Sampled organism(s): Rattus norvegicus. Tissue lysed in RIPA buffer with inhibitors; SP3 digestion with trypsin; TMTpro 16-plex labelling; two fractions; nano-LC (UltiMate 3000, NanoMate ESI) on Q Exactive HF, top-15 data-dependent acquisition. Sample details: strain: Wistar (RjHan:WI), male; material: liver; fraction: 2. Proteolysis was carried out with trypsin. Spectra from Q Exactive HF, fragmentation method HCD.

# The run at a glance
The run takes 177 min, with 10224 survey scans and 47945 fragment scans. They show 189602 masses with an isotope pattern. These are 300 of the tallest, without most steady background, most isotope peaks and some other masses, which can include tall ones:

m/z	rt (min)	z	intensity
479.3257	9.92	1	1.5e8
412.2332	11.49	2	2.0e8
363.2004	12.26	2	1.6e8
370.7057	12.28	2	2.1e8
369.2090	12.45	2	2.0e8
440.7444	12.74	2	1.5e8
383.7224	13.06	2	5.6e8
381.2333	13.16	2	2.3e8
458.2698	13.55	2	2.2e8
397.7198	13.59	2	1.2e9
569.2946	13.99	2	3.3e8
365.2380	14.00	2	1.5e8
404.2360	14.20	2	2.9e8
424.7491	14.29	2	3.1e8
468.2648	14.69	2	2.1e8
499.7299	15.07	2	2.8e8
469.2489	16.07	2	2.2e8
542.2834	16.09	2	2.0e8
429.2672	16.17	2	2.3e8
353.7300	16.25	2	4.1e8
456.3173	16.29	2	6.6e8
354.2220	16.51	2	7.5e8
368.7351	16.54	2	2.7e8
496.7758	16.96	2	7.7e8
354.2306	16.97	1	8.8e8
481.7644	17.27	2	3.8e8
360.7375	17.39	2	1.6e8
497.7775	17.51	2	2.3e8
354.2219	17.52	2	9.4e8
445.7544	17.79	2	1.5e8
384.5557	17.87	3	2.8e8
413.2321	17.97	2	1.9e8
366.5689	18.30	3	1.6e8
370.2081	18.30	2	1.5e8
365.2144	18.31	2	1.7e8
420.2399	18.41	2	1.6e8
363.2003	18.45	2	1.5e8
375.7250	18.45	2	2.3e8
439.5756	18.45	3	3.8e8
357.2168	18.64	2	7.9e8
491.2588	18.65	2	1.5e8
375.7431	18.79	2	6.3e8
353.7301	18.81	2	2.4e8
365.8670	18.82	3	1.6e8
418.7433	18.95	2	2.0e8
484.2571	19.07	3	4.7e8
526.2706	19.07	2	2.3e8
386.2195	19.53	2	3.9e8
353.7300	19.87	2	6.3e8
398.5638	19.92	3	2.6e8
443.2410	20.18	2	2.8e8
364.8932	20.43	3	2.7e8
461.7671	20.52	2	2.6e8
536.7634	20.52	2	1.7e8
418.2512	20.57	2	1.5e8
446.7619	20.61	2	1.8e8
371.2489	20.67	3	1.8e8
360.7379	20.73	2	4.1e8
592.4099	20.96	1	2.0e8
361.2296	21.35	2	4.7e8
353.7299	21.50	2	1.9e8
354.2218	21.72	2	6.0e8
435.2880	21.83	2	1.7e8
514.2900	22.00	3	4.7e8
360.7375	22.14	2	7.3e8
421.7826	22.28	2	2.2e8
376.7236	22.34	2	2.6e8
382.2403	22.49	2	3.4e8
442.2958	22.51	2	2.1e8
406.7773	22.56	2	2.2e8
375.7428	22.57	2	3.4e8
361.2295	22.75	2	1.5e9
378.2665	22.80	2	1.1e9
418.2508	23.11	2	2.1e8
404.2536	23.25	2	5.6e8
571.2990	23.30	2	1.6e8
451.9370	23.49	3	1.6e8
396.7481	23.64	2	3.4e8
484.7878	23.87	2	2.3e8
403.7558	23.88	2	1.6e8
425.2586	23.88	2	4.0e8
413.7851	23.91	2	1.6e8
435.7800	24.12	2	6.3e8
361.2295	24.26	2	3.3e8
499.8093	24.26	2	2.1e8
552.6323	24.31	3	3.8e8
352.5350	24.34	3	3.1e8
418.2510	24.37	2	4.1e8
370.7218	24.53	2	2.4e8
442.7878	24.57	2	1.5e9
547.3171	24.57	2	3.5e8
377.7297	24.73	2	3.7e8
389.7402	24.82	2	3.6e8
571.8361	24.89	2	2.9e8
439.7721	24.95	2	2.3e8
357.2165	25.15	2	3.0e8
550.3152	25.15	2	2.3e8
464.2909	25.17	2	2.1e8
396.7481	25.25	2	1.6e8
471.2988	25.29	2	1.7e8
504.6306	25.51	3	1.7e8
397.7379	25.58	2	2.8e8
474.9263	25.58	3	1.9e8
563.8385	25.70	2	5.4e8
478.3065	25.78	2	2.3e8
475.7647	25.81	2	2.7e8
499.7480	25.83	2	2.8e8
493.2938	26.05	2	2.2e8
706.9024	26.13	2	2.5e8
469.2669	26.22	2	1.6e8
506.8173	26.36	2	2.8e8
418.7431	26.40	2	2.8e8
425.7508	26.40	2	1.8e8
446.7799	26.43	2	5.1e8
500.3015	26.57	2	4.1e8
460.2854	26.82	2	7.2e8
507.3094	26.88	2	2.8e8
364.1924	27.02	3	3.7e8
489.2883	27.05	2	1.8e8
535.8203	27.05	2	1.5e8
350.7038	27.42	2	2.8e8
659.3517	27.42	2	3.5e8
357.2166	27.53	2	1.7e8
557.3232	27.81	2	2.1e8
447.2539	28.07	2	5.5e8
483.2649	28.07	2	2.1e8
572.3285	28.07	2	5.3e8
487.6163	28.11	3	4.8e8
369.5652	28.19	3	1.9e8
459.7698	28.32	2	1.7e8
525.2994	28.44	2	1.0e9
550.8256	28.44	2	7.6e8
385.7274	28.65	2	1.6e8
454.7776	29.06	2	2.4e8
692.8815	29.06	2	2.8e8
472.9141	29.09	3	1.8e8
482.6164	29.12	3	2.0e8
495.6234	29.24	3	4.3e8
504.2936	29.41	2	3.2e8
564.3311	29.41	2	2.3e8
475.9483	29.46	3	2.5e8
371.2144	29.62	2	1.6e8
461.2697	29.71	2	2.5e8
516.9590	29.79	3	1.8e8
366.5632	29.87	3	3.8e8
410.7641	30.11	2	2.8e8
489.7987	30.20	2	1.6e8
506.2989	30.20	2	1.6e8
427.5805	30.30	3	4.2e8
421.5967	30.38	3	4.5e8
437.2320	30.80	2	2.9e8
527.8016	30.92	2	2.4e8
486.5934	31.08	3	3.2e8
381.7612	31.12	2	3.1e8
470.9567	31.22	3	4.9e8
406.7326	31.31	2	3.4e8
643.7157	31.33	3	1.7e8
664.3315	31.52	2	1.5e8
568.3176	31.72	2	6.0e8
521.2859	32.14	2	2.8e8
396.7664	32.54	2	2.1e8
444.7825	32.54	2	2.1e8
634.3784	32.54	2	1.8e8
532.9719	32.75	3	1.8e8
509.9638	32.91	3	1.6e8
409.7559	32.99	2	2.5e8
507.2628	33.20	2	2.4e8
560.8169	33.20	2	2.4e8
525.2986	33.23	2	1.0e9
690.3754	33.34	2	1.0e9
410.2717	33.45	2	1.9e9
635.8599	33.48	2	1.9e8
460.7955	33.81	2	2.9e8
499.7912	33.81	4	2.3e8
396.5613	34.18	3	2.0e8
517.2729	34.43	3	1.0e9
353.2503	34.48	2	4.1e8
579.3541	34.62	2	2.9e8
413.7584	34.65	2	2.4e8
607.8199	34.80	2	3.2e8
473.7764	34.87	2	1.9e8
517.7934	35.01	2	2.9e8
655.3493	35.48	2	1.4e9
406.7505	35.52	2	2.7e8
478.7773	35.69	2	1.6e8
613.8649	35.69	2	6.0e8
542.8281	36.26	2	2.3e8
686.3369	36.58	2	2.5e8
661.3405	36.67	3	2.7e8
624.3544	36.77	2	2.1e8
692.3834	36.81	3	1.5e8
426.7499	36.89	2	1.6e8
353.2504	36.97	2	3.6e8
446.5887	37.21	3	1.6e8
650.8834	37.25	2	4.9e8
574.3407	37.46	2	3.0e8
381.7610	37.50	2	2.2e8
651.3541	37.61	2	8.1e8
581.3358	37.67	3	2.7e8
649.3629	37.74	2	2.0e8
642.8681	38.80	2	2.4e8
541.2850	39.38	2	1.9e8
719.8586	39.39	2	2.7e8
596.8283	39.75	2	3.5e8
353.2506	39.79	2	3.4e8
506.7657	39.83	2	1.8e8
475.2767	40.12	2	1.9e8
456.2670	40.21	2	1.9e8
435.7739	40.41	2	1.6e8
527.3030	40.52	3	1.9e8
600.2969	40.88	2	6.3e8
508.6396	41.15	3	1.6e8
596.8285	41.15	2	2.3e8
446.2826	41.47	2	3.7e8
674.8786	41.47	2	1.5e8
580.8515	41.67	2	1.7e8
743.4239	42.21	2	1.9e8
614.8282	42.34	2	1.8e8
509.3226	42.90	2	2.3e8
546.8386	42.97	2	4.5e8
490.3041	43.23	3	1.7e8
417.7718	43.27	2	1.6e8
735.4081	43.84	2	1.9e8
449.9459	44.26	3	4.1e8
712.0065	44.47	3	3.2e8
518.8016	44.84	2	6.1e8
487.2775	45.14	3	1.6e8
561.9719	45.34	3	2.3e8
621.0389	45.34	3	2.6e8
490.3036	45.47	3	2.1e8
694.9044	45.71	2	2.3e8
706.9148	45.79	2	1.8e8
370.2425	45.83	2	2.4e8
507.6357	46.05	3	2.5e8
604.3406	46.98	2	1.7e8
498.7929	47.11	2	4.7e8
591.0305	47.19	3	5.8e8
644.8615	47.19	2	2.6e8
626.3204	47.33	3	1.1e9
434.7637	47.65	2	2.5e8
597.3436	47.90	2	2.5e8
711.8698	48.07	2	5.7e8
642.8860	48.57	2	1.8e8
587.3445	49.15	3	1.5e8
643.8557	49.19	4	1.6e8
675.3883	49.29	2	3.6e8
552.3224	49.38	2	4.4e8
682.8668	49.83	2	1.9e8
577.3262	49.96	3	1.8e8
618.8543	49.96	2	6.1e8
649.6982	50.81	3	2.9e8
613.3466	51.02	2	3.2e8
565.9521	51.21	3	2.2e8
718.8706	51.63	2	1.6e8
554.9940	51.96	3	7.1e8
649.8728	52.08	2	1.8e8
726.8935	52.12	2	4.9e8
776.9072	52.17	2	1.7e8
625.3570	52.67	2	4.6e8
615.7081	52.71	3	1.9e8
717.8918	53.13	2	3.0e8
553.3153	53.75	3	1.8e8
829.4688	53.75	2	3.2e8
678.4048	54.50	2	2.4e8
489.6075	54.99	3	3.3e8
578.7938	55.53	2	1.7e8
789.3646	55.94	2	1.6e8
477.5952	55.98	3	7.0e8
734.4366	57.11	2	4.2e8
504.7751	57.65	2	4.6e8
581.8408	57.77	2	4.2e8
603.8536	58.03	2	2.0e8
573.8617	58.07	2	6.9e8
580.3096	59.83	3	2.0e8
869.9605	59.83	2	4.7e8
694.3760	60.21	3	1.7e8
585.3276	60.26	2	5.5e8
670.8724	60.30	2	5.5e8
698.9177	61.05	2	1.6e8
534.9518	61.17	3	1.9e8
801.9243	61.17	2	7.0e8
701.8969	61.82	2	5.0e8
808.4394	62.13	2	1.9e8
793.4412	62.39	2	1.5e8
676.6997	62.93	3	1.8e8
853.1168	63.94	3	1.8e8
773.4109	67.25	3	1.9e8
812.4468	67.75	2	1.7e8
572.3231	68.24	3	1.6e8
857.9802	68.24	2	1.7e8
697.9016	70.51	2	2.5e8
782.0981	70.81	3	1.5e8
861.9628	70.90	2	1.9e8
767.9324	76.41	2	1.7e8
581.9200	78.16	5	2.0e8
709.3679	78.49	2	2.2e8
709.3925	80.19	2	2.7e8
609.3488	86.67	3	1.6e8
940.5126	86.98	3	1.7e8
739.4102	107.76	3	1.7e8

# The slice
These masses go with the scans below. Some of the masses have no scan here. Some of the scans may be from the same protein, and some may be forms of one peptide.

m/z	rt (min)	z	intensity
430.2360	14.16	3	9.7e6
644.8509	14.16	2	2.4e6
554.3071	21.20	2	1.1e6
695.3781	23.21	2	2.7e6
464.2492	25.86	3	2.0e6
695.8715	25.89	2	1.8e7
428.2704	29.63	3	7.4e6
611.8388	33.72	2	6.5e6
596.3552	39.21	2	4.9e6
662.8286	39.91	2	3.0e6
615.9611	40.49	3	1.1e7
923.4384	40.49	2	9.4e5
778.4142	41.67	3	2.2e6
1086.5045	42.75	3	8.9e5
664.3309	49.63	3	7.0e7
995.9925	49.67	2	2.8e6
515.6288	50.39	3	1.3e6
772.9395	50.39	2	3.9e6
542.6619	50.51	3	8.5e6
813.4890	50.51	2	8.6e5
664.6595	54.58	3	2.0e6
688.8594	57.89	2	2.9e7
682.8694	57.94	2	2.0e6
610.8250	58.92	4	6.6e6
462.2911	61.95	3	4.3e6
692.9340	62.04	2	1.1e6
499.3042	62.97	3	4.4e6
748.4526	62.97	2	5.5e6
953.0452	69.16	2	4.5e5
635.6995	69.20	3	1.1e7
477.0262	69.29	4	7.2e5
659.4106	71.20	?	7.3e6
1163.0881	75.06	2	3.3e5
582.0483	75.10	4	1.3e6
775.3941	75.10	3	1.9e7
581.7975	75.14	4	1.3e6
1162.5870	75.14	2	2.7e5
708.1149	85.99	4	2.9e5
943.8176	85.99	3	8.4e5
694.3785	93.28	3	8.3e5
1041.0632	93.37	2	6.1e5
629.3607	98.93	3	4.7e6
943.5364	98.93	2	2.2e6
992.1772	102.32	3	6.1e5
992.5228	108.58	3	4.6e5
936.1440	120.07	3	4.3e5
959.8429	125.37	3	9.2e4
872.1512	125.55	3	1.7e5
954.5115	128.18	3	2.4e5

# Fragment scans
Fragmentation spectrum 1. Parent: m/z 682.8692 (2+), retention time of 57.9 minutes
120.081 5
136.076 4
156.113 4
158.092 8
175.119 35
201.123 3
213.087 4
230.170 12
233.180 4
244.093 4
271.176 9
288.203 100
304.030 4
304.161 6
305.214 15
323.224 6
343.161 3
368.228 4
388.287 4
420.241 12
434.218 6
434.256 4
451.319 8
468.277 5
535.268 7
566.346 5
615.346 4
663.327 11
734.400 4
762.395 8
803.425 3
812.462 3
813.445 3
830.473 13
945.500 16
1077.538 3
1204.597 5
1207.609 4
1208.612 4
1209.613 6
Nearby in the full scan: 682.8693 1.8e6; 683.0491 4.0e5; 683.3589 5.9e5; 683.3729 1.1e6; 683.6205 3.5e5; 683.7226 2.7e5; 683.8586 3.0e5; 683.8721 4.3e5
Proposed peptides:
1) [TMTpro]-N[Deamidated]DQVVTDLR: 99%
Peaks accounted for:
158.092	y1-NH3
175.119	y1
201.123	int(VT)
244.093	int(DQ)
271.176	y2-NH3
288.203	y2
305.214	whole tag
343.161	int(DQV)
420.241	b1
535.268	b2
663.327	b3
734.400	a4
762.395	b4
812.462	y7-H2O
813.445	y7-NH3
830.473	y7
945.500	y8
1077.538	b7

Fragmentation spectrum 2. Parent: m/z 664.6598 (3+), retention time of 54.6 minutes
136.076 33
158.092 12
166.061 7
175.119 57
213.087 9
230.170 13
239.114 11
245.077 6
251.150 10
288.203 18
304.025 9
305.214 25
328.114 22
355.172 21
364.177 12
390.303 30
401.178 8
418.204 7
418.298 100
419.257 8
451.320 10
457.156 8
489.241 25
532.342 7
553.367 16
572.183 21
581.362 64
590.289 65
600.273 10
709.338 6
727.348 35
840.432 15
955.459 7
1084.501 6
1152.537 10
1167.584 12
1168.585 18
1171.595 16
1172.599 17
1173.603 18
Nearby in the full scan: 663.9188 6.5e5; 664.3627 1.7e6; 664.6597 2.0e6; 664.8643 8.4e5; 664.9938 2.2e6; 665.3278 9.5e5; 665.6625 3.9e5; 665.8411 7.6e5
Proposed peptides:
1) [TMTpro]-LYPN[Deamidated]DEDIHTANER: 95%
Peaks accounted for:
136.076	imm. Y
158.092	y1-NH3
175.119	y1
213.087	int(PN[Deamidated])
239.114	int(HT)
245.077	int(DE)
251.150	int(IH)
305.214	whole tag
328.114	int(PN[Deamidated]D)
355.172	y6-H2O++
364.177	y6++
390.303	a1
401.178	y3-NH3
418.204	y3
418.298	b1
457.156	int(PN[Deamidated]DE)
489.241	y4
553.367	a2
572.183	int(PN[Deamidated]DED)
581.362	b2
590.289	y5
600.273	y10++
709.338	y6-H2O
727.348	y6
840.432	y7
955.459	y8
1084.501	y9
1152.537	b7

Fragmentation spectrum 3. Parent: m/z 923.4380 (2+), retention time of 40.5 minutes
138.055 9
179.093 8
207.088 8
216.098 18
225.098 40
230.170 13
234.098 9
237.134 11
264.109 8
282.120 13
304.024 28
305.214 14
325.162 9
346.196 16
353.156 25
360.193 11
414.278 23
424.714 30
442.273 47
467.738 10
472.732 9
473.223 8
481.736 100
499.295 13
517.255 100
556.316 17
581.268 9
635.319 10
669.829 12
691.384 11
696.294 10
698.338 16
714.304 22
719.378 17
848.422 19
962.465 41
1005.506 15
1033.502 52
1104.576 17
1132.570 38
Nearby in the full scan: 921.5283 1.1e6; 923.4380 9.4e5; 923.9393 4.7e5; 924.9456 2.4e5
Proposed peptides:
1) [TMTpro]-HGGYENAVHSGALDD: 99%
Peaks accounted for:
207.088	int(HS-H2O)
216.098	int(SGA)
225.098	int(HS)
237.134	int(VH)
264.109	int(HSG-H2O)
282.120	int(HSG)
305.214	whole tag
353.156	int(HSGA)
414.278	a1
442.273	b1
499.295	b2
517.255	b7++
556.316	b3
635.319	b9++
669.829	b10-H2O++
691.384	a4
696.294	y7-H2O
698.338	b11-H2O++
714.304	y7
719.378	b4
848.422	b5
962.465	b6
1005.506	a7
1033.502	b7
1104.576	a8
1132.570	b8

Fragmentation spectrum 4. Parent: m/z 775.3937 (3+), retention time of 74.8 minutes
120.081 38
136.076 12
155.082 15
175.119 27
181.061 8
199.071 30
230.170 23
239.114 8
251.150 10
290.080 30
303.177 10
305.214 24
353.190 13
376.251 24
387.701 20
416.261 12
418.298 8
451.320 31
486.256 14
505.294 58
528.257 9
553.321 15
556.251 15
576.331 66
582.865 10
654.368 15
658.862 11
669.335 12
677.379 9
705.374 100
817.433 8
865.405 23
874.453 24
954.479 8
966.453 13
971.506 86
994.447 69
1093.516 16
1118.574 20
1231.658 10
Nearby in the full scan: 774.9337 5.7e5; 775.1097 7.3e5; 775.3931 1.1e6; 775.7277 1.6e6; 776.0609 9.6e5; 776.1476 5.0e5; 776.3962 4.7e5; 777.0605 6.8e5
Proposed peptides:
1) [TMTpro]-AEAEC[Carbamidomethyl]EVLFPGYTHLQR: 99%
Peaks accounted for:
120.081	imm. F
136.076	imm. Y
155.082	int(PG)
175.119	y1
239.114	int(TH)
251.150	int(HL)
290.080	int(EC[Carbamidomethyl])
303.177	y2
305.214	whole tag
376.251	b1
416.261	y3
486.256	y8++
505.294	b2
553.321	y4
556.251	int(PGYTH)
576.331	b3
654.368	y5
669.335	int(PGYTHL)
677.379	a4
705.374	b4
817.433	y6
865.405	b5
874.453	y7
954.479	y8-NH3
966.453	y16-NH3++
971.506	y8
994.447	b6
1093.516	b7
1118.574	y9
1231.658	y10

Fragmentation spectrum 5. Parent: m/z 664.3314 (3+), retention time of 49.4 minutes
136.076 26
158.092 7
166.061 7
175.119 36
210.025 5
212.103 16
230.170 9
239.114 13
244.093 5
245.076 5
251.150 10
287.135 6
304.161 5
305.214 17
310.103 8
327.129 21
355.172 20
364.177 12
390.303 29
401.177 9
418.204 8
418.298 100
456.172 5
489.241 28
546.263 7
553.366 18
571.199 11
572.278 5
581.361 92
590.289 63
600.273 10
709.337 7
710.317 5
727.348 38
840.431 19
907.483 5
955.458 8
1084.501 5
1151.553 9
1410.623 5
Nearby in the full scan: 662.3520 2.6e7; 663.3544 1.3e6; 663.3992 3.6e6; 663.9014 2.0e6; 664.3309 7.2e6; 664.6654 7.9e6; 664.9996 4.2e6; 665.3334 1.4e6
Against scan 2, this peptide measures about 0.99 Da lighter. The peaks in common include scan 2's y4, y5, y6, y6++, y7, y8, y9 and y10++. Shifted by that mass: scan 2's b7 to 1151.553.
Proposed peptides:
1) [TMTpro]-LYPNDEDIHTANER: 99%
Peaks accounted for:
136.076	imm. Y
158.092	y1-NH3
175.119	y1
212.103	int(PN)
239.114	int(HT)
244.093	int(NE)
245.076	int(DE)
251.150	int(IH)
287.135	y2-NH3
304.161	y2
305.214	whole tag
327.129	int(PND)
355.172	y6-H2O++
364.177	y6++
390.303	a1
401.177	y3-NH3
418.204	y3
418.298	b1
456.172	int(PNDE)
489.241	y4
553.366	a2
571.199	int(PNDED)
572.278	y5-H2O
581.361	b2
590.289	y5
600.273	y10++
709.337	y6-H2O
710.317	y6-NH3
727.348	y6
840.431	y7
907.483	b5
955.458	y8
1084.501	y9
1151.553	b7
1410.623	y12

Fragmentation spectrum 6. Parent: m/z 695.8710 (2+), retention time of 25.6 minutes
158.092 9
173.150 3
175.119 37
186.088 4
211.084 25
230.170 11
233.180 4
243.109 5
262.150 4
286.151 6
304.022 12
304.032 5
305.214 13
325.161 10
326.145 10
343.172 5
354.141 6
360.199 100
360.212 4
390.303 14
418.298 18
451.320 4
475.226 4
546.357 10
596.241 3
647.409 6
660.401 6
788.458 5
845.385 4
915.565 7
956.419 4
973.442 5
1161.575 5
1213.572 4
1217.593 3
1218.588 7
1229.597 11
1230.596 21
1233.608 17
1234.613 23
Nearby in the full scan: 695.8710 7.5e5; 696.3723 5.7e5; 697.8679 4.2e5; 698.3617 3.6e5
Proposed peptides:
1) [TMTpro]-LQNQQN[Deamidated]GQR: 99%
Peaks accounted for:
158.092	y1-NH3
175.119	y1
186.088	int(GQ)
243.109	int(QN)
286.151	y2-NH3
305.214	whole tag
343.172	y3-NH3
360.199	y3
390.303	a1
418.298	b1
475.226	y4
546.357	b2
660.401	b3
788.458	b4
845.385	y7
956.419	y8-NH3
973.442	y8

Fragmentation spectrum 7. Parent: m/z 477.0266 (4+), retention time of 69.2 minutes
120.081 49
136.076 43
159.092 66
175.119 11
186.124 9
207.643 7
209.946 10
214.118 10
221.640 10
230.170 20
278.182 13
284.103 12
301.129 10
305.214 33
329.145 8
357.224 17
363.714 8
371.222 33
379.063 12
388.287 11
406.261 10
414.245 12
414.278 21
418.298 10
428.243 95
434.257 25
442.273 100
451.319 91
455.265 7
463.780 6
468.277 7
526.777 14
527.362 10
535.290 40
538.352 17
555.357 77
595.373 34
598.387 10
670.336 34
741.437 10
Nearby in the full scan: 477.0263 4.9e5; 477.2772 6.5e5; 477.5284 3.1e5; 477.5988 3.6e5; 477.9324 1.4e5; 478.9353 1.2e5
Proposed peptides:
1) [TMTpro]-HLWNVDLQGSK[TMTpro]: 99%
Peaks accounted for:
159.092	imm. W
186.124	int(NV-CO)
214.118	int(NV)
221.640	b1++
278.182	b2++
301.129	int(WN)
305.214	whole tag
329.145	int(NVD)
371.222	b3++
414.278	a1
428.243	b4++
442.273	b1
451.319	y1
526.777	b6-NH3++
527.362	a2
535.290	b6++
538.352	y2
555.357	b2
595.373	y3
741.437	b3

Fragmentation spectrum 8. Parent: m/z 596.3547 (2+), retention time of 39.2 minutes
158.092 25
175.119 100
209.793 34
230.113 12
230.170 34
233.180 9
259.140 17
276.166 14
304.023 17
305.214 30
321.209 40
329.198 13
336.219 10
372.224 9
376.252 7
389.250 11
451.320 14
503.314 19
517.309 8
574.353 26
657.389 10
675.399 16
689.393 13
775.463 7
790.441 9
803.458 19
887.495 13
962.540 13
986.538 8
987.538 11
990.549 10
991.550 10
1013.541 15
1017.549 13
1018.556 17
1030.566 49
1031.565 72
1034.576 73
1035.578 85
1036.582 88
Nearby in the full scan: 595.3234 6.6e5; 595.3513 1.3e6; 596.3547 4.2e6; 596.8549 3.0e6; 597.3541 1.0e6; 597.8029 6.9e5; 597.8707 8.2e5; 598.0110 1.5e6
Proposed peptides:
1) [TMTpro]-PTATQLTR: 99%
Peaks accounted for:
158.092	y1-NH3
175.119	y1
259.140	y2-NH3
276.166	y2
305.214	whole tag
372.224	y3-NH3
389.250	y3
503.314	b2
517.309	y4
574.353	b3
657.389	b4-H2O
675.399	b4
689.393	y6
775.463	a5
790.441	y7
803.458	b5

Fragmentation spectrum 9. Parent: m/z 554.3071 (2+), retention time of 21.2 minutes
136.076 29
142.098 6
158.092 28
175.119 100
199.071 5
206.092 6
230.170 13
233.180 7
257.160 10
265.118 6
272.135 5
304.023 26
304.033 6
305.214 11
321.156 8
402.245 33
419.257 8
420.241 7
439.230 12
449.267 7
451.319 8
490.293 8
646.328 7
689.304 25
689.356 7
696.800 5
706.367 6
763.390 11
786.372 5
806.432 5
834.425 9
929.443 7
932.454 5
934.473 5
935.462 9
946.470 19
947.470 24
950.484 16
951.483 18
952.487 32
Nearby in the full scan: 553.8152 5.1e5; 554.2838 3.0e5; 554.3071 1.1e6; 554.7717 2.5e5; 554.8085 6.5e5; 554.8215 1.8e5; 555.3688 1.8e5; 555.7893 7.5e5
Proposed peptides:
1) [TMTpro]-NASEGAVR: 99%
Peaks accounted for:
158.092	y1-NH3
175.119	y1
257.160	y2-NH3
305.214	whole tag
402.245	y4
419.257	b1
490.293	b2
689.356	y7
706.367	b4
763.390	b5
806.432	a6
834.425	b6

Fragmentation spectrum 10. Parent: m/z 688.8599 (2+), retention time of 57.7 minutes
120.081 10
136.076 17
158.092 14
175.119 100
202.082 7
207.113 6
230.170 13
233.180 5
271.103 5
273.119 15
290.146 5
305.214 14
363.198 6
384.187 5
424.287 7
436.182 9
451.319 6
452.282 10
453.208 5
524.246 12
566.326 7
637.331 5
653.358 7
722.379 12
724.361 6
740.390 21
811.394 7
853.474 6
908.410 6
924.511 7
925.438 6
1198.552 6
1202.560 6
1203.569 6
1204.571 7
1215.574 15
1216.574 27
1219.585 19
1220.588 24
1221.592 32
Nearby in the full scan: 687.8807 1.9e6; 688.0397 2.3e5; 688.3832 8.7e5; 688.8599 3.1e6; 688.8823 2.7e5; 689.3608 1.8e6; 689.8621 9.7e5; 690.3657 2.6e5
Proposed peptides:
1) [TMTpro]-FNSSIAYDR: 99%
Peaks accounted for:
120.081	imm. F
136.076	imm. Y
158.092	y1-NH3
175.119	y1
202.082	int(NS)
273.119	y2-NH3
290.146	y2
305.214	whole tag
424.287	a1
436.182	y3-NH3
452.282	b1
453.208	y3
524.246	y4
566.326	b2
637.331	y5
653.358	b3
722.379	b4-H2O
724.361	y6
740.390	b4
811.394	y7
853.474	b5
908.410	y8-NH3
924.511	b6
925.438	y8

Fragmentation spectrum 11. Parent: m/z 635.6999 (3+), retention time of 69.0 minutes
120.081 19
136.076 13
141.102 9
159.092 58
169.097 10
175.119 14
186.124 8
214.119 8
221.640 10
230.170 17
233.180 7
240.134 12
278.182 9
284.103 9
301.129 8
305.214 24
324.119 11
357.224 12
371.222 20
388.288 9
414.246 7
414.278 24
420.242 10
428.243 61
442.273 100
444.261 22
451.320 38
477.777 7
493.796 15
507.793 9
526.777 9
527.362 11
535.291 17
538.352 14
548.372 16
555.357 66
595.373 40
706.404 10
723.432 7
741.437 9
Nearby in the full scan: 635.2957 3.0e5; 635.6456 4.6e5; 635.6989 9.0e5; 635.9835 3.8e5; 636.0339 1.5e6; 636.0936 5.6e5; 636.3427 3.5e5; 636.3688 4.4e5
Same neutral mass as scan 7, at another charge and at about the same time. The peaks in common include scan 7's b2++, b3, b3++, b4++, b6++, y1, y2 and y3.
Proposed peptides:
1) [TMTpro]-HLWNVDLQGSK[TMTpro]: 99%
Peaks accounted for:
159.092	imm. W
186.124	int(NV-CO)
214.119	int(NV)
221.640	b1++
278.182	b2++
301.129	int(WN)
305.214	whole tag
371.222	b3++
414.278	a1
428.243	b4++
442.273	b1
451.320	y1
477.777	b5++
526.777	b6-NH3++
527.362	a2
535.291	b6++
538.352	y2
555.357	b2
595.373	y3
706.404	y4-NH3
723.432	y4
741.437	b3

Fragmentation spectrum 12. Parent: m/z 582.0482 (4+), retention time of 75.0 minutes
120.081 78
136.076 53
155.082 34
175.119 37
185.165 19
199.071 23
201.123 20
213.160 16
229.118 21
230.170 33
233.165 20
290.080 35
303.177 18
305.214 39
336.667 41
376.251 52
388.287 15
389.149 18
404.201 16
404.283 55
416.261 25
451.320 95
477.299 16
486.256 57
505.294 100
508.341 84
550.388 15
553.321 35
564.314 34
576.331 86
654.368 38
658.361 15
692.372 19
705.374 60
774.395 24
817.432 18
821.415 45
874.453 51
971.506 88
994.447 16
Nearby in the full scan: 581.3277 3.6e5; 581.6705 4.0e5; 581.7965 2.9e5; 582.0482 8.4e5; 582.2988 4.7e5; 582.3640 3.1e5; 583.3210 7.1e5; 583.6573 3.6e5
Proposed peptides:
1) [TMTpro]-AEAEC[Carbamidomethyl]EVLFPGYTHLQR isolated at M+1: 99%
Peaks accounted for:
120.081	imm. F
136.076	imm. Y
155.082	int(PG)
175.119	y1
185.165	int(VL-CO)
201.123	int(EV-CO)
213.160	int(VL)
229.118	int(EV)
290.080	int(EC[Carbamidomethyl])
303.177	y2
305.214	whole tag
376.251	b1
389.149	int(C[Carbamidomethyl]EV)
416.261	y3
477.299	a2
486.256	y8++
505.294	b2
553.321	y4
576.331	b3
654.368	y5
705.374	b4
817.432	y6
874.453	y7
971.506	y8
994.447	b6

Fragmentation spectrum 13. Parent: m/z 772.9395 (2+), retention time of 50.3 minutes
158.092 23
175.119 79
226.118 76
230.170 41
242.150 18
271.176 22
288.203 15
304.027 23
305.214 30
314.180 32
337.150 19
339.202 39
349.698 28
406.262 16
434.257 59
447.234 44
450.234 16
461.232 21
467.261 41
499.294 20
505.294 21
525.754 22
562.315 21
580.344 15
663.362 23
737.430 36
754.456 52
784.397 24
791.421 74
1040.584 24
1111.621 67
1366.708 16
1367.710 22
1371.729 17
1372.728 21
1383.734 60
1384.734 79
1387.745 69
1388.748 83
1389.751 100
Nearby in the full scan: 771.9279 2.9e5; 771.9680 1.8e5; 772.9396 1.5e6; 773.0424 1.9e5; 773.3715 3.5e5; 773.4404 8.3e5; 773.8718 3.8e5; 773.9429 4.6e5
Proposed peptides:
1) [TMTpro]-EAGTQPQLQIR: 99%
Peaks accounted for:
158.092	y1-NH3
175.119	y1
271.176	y2-NH3
288.203	y2
305.214	whole tag
339.202	int(PQL)
406.262	a1
434.257	b1
467.261	int(QPQL)
505.294	b2
562.315	b3
580.344	int(PQLQI)
663.362	b4
737.430	y6-NH3
754.456	y6
791.421	b5
1040.584	y9
1111.621	y10

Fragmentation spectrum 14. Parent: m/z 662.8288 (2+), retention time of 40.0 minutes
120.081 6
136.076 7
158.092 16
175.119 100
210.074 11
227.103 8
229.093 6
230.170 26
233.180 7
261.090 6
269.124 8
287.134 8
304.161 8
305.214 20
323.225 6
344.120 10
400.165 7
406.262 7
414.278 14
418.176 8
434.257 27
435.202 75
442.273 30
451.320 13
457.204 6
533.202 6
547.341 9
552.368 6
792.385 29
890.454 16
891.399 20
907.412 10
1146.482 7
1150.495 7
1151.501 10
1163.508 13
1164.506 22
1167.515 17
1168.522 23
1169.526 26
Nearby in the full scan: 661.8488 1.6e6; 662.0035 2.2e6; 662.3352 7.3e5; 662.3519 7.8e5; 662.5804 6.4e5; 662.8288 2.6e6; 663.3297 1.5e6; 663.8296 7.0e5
Proposed peptides:
1) [TMTpro]-ELNNDMER: 99%
Peaks accounted for:
158.092	y1-NH3
175.119	y1
229.093	int(NN)
261.090	int(ME)
287.134	y2-NH3
304.161	y2
305.214	whole tag
344.120	int(NND)
406.262	a1
418.176	y3-NH3
434.257	b1
435.202	y3
457.204	int(LNND)
533.202	y4-NH3
547.341	b2
890.454	b5
891.399	y7

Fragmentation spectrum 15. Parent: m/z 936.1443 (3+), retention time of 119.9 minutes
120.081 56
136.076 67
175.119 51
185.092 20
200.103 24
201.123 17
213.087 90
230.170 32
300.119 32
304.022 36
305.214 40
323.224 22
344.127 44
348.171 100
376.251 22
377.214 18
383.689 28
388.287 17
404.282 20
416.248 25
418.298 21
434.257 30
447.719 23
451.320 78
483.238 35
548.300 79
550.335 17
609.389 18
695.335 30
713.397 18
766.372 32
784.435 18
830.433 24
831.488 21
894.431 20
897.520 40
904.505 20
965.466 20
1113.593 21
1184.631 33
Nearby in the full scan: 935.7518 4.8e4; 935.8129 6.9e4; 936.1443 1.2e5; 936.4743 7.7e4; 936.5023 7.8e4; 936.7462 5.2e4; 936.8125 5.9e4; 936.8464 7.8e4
Proposed peptides:
1) [TMTpro]-ENM[Oxidation]AQALSPDMLATDLAYYLVR isolated at M+1: 99%
Peaks accounted for:
136.076	imm. Y
175.119	y1
300.119	int(SPD)
305.214	whole tag
344.127	int(PDM)
434.257	b1
548.300	b2
550.335	y4
695.335	b3
713.397	y5
766.372	b4
784.435	y6
830.433	b5-CH4SO
894.431	b5
897.520	y7
965.466	b6
1113.593	y9
1184.631	y10

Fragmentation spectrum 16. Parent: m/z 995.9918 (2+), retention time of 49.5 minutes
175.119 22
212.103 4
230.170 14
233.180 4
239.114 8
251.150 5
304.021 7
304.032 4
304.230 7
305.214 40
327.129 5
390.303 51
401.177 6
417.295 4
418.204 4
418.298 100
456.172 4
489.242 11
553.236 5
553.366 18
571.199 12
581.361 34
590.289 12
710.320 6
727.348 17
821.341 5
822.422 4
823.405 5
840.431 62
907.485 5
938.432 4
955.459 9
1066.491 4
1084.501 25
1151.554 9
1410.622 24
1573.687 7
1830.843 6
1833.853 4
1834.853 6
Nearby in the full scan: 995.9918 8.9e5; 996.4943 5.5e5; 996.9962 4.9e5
Same neutral mass as scan 5, at another charge and at about the same time. Shared peaks include scan 5's y3, y4, y5, y6, y7, y8, y9 and y12.
Proposed peptides:
1) [TMTpro]-LYPNDEDIHTANER: 99%
Peaks accounted for:
175.119	y1
212.103	int(PN)
239.114	int(HT)
251.150	int(IH)
305.214	whole tag
327.129	int(PND)
390.303	a1
401.177	y3-NH3
418.204	y3
418.298	b1
456.172	int(PNDE)
489.242	y4
553.366	a2
571.199	int(PNDED)
581.361	b2
590.289	y5
710.320	y6-NH3
727.348	y6
822.422	y7-H2O
823.405	y7-NH3
840.431	y7
907.485	b5
938.432	y8-NH3
955.459	y8
1066.491	y9-H2O
1084.501	y9
1151.554	b7
1410.622	y12
1573.687	y13

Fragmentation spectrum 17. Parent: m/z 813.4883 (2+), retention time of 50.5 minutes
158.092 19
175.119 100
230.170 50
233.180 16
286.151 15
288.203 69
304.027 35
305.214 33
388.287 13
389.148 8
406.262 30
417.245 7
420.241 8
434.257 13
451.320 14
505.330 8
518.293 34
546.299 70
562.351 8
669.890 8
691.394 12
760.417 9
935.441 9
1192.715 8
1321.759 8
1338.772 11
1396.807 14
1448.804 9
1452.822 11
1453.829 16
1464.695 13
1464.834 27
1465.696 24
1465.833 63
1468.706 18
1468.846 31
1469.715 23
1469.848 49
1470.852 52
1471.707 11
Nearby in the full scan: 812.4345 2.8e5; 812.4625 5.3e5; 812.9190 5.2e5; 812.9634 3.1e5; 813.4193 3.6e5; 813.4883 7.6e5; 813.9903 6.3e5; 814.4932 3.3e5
Proposed peptides:
1) [TMTpro]-EK[TMTpro]IETELR: 99%
Peaks accounted for:
158.092	y1-NH3
175.119	y1
288.203	y2
305.214	whole tag
406.262	a1
417.245	y3
434.257	b1
518.293	y4
669.890	b6++
760.417	y6
1192.715	y7
1321.759	b6-NH3
1338.772	b6

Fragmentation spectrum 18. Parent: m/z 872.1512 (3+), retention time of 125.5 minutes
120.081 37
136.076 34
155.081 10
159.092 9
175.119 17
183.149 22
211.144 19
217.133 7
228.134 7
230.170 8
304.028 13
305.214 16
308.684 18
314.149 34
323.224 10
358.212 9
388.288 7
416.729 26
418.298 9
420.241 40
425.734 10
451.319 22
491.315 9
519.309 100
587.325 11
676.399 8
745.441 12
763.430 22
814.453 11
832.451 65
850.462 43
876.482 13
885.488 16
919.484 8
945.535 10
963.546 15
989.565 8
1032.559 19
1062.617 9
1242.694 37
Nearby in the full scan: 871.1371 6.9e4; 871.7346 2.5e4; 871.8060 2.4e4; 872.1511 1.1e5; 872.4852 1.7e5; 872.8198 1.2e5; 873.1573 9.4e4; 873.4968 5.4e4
Proposed peptides:
1) [TMTpro]-DVPFSIVYFPLFANLNQLGR: 99%
Peaks accounted for:
120.081	imm. F
136.076	imm. Y
175.119	y1
183.149	int(PL-CO)
211.144	int(PL)
228.134	int(NL)
305.214	whole tag
358.212	int(FPL)
420.241	b1
491.315	a2
519.309	b2
587.325	y5
763.430	b4
814.453	y7
832.451	b5-H2O
850.462	b5
885.488	y8
945.535	b6-H2O
963.546	b6
1032.559	y9
1062.617	b7
1242.694	y11

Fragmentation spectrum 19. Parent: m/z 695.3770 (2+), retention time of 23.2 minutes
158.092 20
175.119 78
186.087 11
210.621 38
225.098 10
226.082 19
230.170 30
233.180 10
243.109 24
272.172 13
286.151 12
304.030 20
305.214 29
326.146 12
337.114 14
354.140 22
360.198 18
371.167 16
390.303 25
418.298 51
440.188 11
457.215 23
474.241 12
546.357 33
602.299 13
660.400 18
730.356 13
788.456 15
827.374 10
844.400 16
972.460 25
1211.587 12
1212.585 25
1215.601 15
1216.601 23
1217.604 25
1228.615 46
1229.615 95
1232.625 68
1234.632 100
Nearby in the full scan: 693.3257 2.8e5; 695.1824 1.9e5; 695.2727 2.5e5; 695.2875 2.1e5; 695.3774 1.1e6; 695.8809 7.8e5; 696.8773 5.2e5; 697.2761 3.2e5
Relative to scan 6, this peptide measures about 0.99 Da lighter. Shared peaks include scan 6's b1, b2, b3, b4, y1 and y3. Moved by the same mass: that scan's y4 to 474.241, y7 to 844.400, y8 to 972.460.
Proposed peptides:
1) [TMTpro]-LQNQQNGQR: 99%
Peaks accounted for:
158.092	y1-NH3
175.119	y1
286.151	y2-NH3
305.214	whole tag
360.198	y3
371.167	int(QNQ)
390.303	a1
418.298	b1
457.215	y4-NH3
474.241	y4
546.357	b2
602.299	y5
660.400	b3
730.356	y6
788.456	b4
827.374	y7-NH3
844.400	y7
972.460	y8

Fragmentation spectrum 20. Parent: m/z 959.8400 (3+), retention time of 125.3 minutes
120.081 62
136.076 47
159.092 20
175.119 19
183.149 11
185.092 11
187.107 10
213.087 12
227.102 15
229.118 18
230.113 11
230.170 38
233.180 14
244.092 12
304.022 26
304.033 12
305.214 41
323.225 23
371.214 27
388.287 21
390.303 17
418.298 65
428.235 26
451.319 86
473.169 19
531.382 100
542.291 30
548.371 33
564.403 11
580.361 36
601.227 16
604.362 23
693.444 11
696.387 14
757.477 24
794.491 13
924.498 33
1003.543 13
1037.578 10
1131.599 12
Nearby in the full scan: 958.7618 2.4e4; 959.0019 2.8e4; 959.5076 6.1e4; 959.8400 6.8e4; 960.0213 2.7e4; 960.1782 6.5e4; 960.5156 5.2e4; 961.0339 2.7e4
Proposed peptides:
1) [TMTpro]-LIPEMDQIFTDVEM[Oxidation]TTLEK[TMTpro]: 99%
Peaks accounted for:
120.081	imm. F
227.102	int(PE)
229.118	int(VE)
244.092	int(DQ)
305.214	whole tag
390.303	a1
418.298	b1
451.319	y1
473.169	int(PEMD)
531.382	b2
580.361	y2
601.227	int(PEMDQ)
693.444	y3
757.477	b4
794.491	y4
1003.543	b6
1131.599	b7

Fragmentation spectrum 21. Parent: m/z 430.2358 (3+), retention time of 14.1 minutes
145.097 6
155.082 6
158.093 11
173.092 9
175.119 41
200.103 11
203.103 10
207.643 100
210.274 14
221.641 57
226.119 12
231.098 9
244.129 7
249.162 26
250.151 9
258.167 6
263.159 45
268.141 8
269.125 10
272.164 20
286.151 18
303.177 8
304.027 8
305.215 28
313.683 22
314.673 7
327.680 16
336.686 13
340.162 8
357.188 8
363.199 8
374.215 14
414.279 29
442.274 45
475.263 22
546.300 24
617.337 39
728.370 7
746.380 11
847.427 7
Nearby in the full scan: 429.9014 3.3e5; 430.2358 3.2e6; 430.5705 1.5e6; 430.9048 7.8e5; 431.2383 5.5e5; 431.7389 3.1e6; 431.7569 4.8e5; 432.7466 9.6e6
Proposed peptides:
1) [TMTpro]-HTEAATAQR: 99%
Peaks accounted for:
145.097	int(AT-CO)
155.082	int(AT-H2O)
158.093	y1-NH3
173.092	int(AT)
175.119	y1
200.103	int(AQ)
203.103	int(TE-CO)
221.641	b1++
226.119	int(AAT-H2O)
231.098	int(TE)
244.129	int(AAT)
263.159	b2-H2O++
272.164	b2++
286.151	y2-NH3
303.177	y2
305.215	whole tag
327.680	b3-H2O++
336.686	b3++
357.188	y3-NH3
363.199	b4-H2O++
374.215	y3
414.279	a1
442.274	b1
475.263	y4
546.300	y5
617.337	y6
728.370	y7-H2O
746.380	y7
847.427	y8

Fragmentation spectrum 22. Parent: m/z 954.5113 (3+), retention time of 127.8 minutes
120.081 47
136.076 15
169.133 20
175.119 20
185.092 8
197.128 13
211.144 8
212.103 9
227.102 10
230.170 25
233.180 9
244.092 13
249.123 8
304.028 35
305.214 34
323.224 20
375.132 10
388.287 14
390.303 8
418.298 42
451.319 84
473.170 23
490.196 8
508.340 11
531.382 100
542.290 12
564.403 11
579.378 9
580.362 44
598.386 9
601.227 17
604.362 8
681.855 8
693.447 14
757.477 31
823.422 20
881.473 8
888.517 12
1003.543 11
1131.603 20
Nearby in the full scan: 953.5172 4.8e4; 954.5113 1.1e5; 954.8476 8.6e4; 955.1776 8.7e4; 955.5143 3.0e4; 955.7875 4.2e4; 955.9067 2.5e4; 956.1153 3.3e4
Relative to scan 20, this peptide measures about 15.99 Da lighter. The peaks in common include scan 20's b1, b2, b4, b6, b7, y1, y2 and y3.
Proposed peptides:
1) [TMTpro]-LIPEMDQIFTDVEMTTLEK[TMTpro]: 99%
Peaks accounted for:
120.081	imm. F
211.144	int(IP)
227.102	int(PE)
244.092	int(DQ)
249.123	int(FT)
305.214	whole tag
375.132	int(MDQ)
390.303	a1
418.298	b1
451.319	y1
473.170	int(PEMD)
531.382	b2
580.362	y2
601.227	int(PEMDQ)
693.447	y3
757.477	b4
888.517	b5
1003.543	b6
1131.603	b7

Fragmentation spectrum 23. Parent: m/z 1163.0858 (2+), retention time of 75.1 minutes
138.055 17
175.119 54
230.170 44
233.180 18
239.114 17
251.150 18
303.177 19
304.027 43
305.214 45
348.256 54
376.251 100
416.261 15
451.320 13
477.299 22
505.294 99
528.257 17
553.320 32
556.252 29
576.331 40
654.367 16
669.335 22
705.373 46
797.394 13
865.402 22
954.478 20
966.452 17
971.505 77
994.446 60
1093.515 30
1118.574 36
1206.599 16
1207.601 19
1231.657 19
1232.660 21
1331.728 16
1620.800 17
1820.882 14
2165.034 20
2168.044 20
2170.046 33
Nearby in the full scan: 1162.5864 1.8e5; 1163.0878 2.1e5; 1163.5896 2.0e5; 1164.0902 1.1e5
Proposed peptides:
1) [TMTpro]-AEAEC[Carbamidomethyl]EVLFPGYTHLQR isolated at M+1: 99%
Peaks accounted for:
175.119	y1
239.114	int(TH)
251.150	int(HL)
303.177	y2
305.214	whole tag
348.256	a1
376.251	b1
416.261	y3
477.299	a2
505.294	b2
553.320	y4
556.252	int(PGYTH)
576.331	b3
654.367	y5
669.335	int(PGYTHL)
705.373	b4
865.402	b5
954.478	y8-NH3
966.452	y16-NH3++
971.505	y8
994.446	b6
1093.515	b7
1118.574	y9
1206.599	b8
1207.601	b8 13C
1231.657	y10
1232.660	y10 13C

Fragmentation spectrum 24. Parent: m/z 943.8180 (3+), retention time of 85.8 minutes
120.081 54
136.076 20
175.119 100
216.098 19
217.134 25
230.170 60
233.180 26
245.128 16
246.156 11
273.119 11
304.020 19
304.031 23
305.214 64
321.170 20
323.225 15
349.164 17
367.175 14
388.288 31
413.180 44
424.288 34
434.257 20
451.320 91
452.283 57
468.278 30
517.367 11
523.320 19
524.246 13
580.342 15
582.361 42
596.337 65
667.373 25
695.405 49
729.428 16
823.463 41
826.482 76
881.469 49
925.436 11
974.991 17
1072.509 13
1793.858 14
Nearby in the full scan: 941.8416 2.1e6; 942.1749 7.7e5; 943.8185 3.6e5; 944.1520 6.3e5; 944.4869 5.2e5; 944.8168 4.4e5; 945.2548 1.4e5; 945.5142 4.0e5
Compared with scan 10, this peptide measures about 1452.73 Da heavier. Shared peaks include that scan's b1, y1, y4 and y8.
Proposed peptides:
1) [TMTpro]-FAGSVDPTMDK[TMTpro]FNSSIAYDR: 90%
Peaks accounted for:
120.081	imm. F
136.076	imm. Y
175.119	y1
216.098	int(AGS)
273.119	y2-NH3
305.214	whole tag
424.288	a1
452.283	b1
523.320	b2
524.246	y4
580.342	b3
667.373	b4
695.405	int(DK[TMTpro]F)
881.469	b6
925.436	y8
974.991	y14++
1072.509	y9

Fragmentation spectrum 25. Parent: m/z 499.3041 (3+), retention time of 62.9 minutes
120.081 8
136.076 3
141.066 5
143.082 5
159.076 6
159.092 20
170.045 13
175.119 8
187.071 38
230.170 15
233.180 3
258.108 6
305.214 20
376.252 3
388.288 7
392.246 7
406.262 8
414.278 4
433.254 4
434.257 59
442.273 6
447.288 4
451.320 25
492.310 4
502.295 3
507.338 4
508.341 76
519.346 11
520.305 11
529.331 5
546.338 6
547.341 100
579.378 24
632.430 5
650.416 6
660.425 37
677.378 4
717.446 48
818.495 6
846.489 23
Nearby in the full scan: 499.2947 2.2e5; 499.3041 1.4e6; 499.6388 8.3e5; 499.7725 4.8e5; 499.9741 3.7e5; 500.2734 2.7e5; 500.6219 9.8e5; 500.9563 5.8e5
Proposed peptides:
1) [TMTpro]-ELIGEAAGK[TMTpro]: 99%
Peaks accounted for:
143.082	int(AA)
159.076	int(GE-CO)
187.071	int(GE)
258.108	int(GEA)
305.214	whole tag
406.262	a1
434.257	b1
451.320	y1
508.341	y2
519.346	a2
529.331	b2-H2O
547.341	b2
579.378	y3
632.430	a3
650.416	y4
660.425	b3
717.446	b4
818.495	a5
846.489	b5

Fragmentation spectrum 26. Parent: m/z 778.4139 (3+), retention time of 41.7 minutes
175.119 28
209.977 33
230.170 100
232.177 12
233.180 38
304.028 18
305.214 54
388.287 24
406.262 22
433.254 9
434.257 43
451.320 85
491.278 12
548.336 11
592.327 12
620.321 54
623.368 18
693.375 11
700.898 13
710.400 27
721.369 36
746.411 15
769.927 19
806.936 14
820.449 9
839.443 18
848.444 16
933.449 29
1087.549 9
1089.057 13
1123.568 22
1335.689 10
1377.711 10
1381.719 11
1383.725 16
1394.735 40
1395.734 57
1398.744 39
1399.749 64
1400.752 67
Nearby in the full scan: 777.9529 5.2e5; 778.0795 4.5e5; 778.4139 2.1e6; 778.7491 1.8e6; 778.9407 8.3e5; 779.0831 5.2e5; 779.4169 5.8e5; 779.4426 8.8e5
Proposed peptides:
1) [TMTpro]-EGETPDEK[TMTpro]ESGDK[TMTpro]: 99%
Peaks accounted for:
305.214	whole tag
406.262	a1
434.257	b1
451.320	y1
491.278	b2
548.336	y2-H2O
592.327	a3
620.321	b3
623.368	y3
693.375	y4-NH3
700.898	y7++
710.400	y4
721.369	b4
806.936	y9++
839.443	y5
933.449	b6

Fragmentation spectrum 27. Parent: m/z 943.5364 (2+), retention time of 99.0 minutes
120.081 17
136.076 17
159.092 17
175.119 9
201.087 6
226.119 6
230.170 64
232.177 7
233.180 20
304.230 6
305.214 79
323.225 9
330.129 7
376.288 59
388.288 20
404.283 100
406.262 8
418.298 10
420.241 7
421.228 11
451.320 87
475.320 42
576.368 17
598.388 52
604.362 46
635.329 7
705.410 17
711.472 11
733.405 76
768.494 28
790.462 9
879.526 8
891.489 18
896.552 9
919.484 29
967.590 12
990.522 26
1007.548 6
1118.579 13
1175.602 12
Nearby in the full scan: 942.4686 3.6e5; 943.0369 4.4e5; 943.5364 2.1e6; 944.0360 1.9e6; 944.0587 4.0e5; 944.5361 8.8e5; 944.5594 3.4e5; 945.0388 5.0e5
Proposed peptides:
1) [TMTpro]-VAEEWAQGIFK[TMTpro]: 99%
Peaks accounted for:
120.081	imm. F
159.092	imm. W
201.087	int(AE)
305.214	whole tag
330.129	int(AEE)
376.288	a1
404.283	b1
451.320	y1
475.320	b2
576.368	a3
598.388	y2
604.362	b3
705.410	a4
711.472	y3
733.405	b4
768.494	y4
879.526	y5-NH3
891.489	a5
896.552	y5
919.484	b5
967.590	y6
990.522	b6
1118.579	b7
1175.602	b8

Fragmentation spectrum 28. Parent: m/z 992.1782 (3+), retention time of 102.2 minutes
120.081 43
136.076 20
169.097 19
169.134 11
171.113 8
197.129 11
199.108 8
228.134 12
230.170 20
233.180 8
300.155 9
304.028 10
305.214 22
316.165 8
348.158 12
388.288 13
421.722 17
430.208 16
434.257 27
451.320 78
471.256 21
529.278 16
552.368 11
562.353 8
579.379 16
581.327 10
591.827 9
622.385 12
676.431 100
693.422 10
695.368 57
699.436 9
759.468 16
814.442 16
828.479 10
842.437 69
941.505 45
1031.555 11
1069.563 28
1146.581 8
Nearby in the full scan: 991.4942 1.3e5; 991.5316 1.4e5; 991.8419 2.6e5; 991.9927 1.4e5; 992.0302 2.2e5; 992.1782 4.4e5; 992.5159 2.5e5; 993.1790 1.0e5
Proposed peptides:
1) [TMTpro]-EFNFVQLSDAYSTGSSLM[Oxidation]PQK[TMTpro] isolated at M+1: 90%
Peaks accounted for:
120.081	imm. F
136.076	imm. Y
228.134	int(VQ)
305.214	whole tag
348.158	int(SLM[Oxidation])
434.257	b1
451.320	y1
562.353	y2-NH3
579.379	y2
581.327	b2
676.431	y3
695.368	b3
759.468	y4-CH4SO
814.442	a4
842.437	b4
941.505	b5
1069.563	b6

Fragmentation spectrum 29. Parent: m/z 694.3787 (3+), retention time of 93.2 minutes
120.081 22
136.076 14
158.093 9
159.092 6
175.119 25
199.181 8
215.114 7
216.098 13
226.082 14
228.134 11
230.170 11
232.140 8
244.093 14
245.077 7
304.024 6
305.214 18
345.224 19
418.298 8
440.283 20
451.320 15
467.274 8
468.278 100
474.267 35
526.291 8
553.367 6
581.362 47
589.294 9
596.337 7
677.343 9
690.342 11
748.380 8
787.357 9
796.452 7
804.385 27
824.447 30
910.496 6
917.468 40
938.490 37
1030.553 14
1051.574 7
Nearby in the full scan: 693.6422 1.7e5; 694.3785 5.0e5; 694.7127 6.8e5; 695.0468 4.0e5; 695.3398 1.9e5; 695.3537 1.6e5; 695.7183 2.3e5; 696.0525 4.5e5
Proposed peptides:
1) [TMTpro]-YINENLIINTDELGR: 99%
Peaks accounted for:
136.076	imm. Y
158.093	y1-NH3
175.119	y1
215.114	y2-NH3
216.098	int(NT)
226.082	int(NE-H2O)
228.134	int(IN)
232.140	y2
244.093	int(NE)
245.077	int(DE)
305.214	whole tag
345.224	y3
440.283	a1
468.278	b1
474.267	y4
553.367	a2
581.362	b2
589.294	y5
690.342	y6
787.357	y7-NH3
796.452	a4
804.385	y7
824.447	b4
910.496	a5
917.468	y8
938.490	b5
1030.553	y9
1051.574	b6

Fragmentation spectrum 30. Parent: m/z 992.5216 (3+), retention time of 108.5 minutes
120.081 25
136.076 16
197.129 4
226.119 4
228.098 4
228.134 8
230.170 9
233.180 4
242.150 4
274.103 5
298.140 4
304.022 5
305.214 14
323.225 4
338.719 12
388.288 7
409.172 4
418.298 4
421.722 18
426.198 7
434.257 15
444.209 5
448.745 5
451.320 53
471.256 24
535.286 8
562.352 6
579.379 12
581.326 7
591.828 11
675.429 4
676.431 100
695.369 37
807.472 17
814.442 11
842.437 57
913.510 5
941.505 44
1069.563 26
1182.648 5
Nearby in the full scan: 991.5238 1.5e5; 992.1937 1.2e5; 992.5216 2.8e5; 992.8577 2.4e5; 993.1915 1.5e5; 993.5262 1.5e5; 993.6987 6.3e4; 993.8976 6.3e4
Proposed peptides:
1) [TMTpro]-EFNFVQLSDAYSTGSSLM[Oxidation]PQK[TMTpro] isolated at M+2: 90%
Peaks accounted for:
120.081	imm. F
136.076	imm. Y
226.119	int(PQ)
228.134	int(VQ)
242.150	int(QL)
274.103	int(SDA)
305.214	whole tag
338.719	y3++
409.172	int(YSTG)
434.257	b1
444.209	int(QLSD)
451.320	y1
562.352	y2-NH3
579.379	y2
581.326	b2
676.431	y3
695.369	b3
814.442	a4
842.437	b4
913.510	a5
941.505	b5
1069.563	b6
1182.648	b7

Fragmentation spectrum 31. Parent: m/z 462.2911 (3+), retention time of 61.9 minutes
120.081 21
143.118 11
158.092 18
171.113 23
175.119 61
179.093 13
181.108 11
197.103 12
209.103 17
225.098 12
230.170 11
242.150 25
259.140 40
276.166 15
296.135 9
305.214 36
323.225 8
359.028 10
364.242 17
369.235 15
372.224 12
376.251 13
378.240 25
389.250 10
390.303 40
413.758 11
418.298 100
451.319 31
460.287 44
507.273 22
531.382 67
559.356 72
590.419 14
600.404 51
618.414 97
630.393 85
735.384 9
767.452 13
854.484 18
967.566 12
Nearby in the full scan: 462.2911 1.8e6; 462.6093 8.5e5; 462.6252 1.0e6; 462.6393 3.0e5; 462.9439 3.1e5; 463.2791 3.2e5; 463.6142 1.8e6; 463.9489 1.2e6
Proposed peptides:
1) [TMTpro]-ILSHAVALTR: 99%
Peaks accounted for:
143.118	int(AV-CO)
158.092	y1-NH3
171.113	int(AV)
175.119	y1
181.108	int(HA-CO)
197.103	int(SH-CO)
209.103	int(HA)
225.098	int(SH)
242.150	int(AVA)
259.140	y2-NH3
276.166	y2
296.135	int(SHA)
305.214	whole tag
369.235	b4-H2O++
372.224	y3-NH3
378.240	b4++
389.250	y3
390.303	a1
413.758	b5++
418.298	b1
460.287	y4
531.382	b2
559.356	y5
590.419	a3
600.404	b3-H2O
618.414	b3
630.393	y6
767.452	y7
854.484	y8
967.566	y9

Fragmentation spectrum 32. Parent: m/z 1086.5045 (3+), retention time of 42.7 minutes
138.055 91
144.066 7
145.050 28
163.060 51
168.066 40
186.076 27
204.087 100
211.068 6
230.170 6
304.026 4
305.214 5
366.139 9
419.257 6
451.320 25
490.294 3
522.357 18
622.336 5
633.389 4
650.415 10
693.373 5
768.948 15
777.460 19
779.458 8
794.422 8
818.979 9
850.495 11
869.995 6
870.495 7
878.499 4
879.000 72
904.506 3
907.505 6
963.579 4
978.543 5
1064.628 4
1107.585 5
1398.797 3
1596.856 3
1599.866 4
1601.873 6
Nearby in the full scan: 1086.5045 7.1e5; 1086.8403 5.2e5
Proposed peptides:
1) [TMTpro]-N[Glycan:HexNAc2Hex8]ATLAEQAK[TMTpro] isolated at M+1: 90%
Peaks accounted for:
138.055	HexNAc fragment
144.066	HexNAc fragment
168.066	HexNAc-2H2O
186.076	HexNAc-H2O
204.087	HexNAc
305.214	whole tag
366.139	HexHexNAc
419.257	b1
451.320	y1
490.294	b2
522.357	y2
633.389	y3-NH3
650.415	y3
777.460	Y0++
779.458	y4
850.495	y5
879.000	Y1++
904.506	b6
963.579	y6
1064.628	y7

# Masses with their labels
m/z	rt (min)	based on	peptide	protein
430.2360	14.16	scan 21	[TMTpro]-HTEAATAQR	Hnrnpd
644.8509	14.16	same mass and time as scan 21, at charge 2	[TMTpro]-HTEAATAQR	Hnrnpd
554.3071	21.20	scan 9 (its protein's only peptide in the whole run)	[TMTpro]-NASEGAVR	Trappc8 (rests on one peptide)
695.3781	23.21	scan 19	[TMTpro]-LQNQQNGQR	Slc25a22
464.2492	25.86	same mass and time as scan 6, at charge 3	[TMTpro]-LQNQQN[Deamidated]GQR	Slc25a22
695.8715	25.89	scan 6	[TMTpro]-LQNQQN[Deamidated]GQR	Slc25a22
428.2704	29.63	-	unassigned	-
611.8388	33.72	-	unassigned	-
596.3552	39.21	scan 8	[TMTpro]-PTATQLTR	Slc25a22
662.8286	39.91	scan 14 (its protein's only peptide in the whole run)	[TMTpro]-ELNNDMER	Nxpe4 (rests on one peptide)
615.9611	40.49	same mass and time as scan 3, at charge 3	[TMTpro]-HGGYENAVHSGALDD	Tcp1
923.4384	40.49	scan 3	[TMTpro]-HGGYENAVHSGALDD	Tcp1
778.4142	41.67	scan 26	[TMTpro]-EGETPDEK[TMTpro]ESGDK[TMTpro]	Hyou1
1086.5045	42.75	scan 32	[TMTpro]-N[Glycan:HexNAc2Hex8]ATLAEQAK[TMTpro] isolated at M+1	Hyou1
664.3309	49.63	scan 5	[TMTpro]-LYPNDEDIHTANER	Asl
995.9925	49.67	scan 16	[TMTpro]-LYPNDEDIHTANER	Asl
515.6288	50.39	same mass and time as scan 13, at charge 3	[TMTpro]-EAGTQPQLQIR	Hyou1
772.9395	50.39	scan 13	[TMTpro]-EAGTQPQLQIR	Hyou1
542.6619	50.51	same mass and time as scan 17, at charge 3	[TMTpro]-EK[TMTpro]IETELR	Ywhaz
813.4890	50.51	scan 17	[TMTpro]-EK[TMTpro]IETELR	Ywhaz
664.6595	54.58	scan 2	[TMTpro]-LYPN[Deamidated]DEDIHTANER	Asl
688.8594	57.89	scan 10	[TMTpro]-FNSSIAYDR	Asl
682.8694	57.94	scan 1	[TMTpro]-N[Deamidated]DQVVTDLR	Asl
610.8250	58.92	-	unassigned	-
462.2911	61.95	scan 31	[TMTpro]-ILSHAVALTR	Asl
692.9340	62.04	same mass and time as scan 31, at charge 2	[TMTpro]-ILSHAVALTR	Asl
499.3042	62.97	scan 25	[TMTpro]-ELIGEAAGK[TMTpro]	Asl
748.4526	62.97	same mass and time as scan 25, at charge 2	[TMTpro]-ELIGEAAGK[TMTpro]	Asl
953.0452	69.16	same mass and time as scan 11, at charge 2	[TMTpro]-HLWNVDLQGSK[TMTpro]	Asl
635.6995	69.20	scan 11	[TMTpro]-HLWNVDLQGSK[TMTpro]	Asl
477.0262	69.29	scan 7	[TMTpro]-HLWNVDLQGSK[TMTpro]	Asl
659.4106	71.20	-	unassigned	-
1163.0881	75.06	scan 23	[TMTpro]-AEAEC[Carbamidomethyl]EVLFPGYTHLQR isolated at M+1	Asl
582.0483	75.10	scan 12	[TMTpro]-AEAEC[Carbamidomethyl]EVLFPGYTHLQR isolated at M+1	Asl
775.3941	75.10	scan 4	[TMTpro]-AEAEC[Carbamidomethyl]EVLFPGYTHLQR	Asl
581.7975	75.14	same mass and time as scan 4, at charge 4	[TMTpro]-AEAEC[Carbamidomethyl]EVLFPGYTHLQR	Asl
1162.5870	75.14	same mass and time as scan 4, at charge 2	[TMTpro]-AEAEC[Carbamidomethyl]EVLFPGYTHLQR	Asl
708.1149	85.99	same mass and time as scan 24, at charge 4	[TMTpro]-FAGSVDPTMDK[TMTpro]FNSSIAYDR	Asl
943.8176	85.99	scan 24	[TMTpro]-FAGSVDPTMDK[TMTpro]FNSSIAYDR	Asl
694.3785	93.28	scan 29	[TMTpro]-YINENLIINTDELGR	Tcp1
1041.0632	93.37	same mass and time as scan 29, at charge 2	[TMTpro]-YINENLIINTDELGR	Tcp1
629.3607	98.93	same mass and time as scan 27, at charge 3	[TMTpro]-VAEEWAQGIFK[TMTpro]	Asl
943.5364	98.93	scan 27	[TMTpro]-VAEEWAQGIFK[TMTpro]	Asl
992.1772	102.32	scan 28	[TMTpro]-EFNFVQLSDAYSTGSSLM[Oxidation]PQK[TMTpro] isolated at M+1	Asl
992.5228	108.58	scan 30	[TMTpro]-EFNFVQLSDAYSTGSSLM[Oxidation]PQK[TMTpro] isolated at M+2	Asl
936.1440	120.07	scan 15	[TMTpro]-ENM[Oxidation]AQALSPDMLATDLAYYLVR isolated at M+1	Asl
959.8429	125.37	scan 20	[TMTpro]-LIPEMDQIFTDVEM[Oxidation]TTLEK[TMTpro]	Hyou1
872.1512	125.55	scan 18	[TMTpro]-DVPFSIVYFPLFANLNQLGR	Slc25a22
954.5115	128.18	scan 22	[TMTpro]-LIPEMDQIFTDVEMTTLEK[TMTpro]	Hyou1

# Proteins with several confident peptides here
- Scans 1, 2, 4, 5, 7, 10, 11, 12, 15, 16, 23, 24, 25, 27, 28, 30 and 31: 11 peptides of Argininosuccinate lyase (Asl, P20673). These scans cover residues 13-43, 70-94, 98-106, 114-122, 147-163, 173-182, 267-287 and 358-379 of its 461 residues.
- Scans 3 and 29: 2 peptides of T-complex protein 1 subunit alpha (Tcp1, P28480). These scans cover residues 131-145 and 542-556 of its 556 residues.
- Scans 6, 8, 18 and 19: 3 peptides of Mitochondrial glutamate carrier 1 (Slc25a22, A0A0G2K5L2). These scans cover residues 36-44, 168-175 and 197-216 of its 323 residues.
- Scans 13, 20, 22, 26 and 32: 4 peptides of Hypoxia up-regulated protein 1 (Hyou1, Q63617). These scans cover residues 252-262, 648-660, 841-859 and 869-877 of its 999 residues.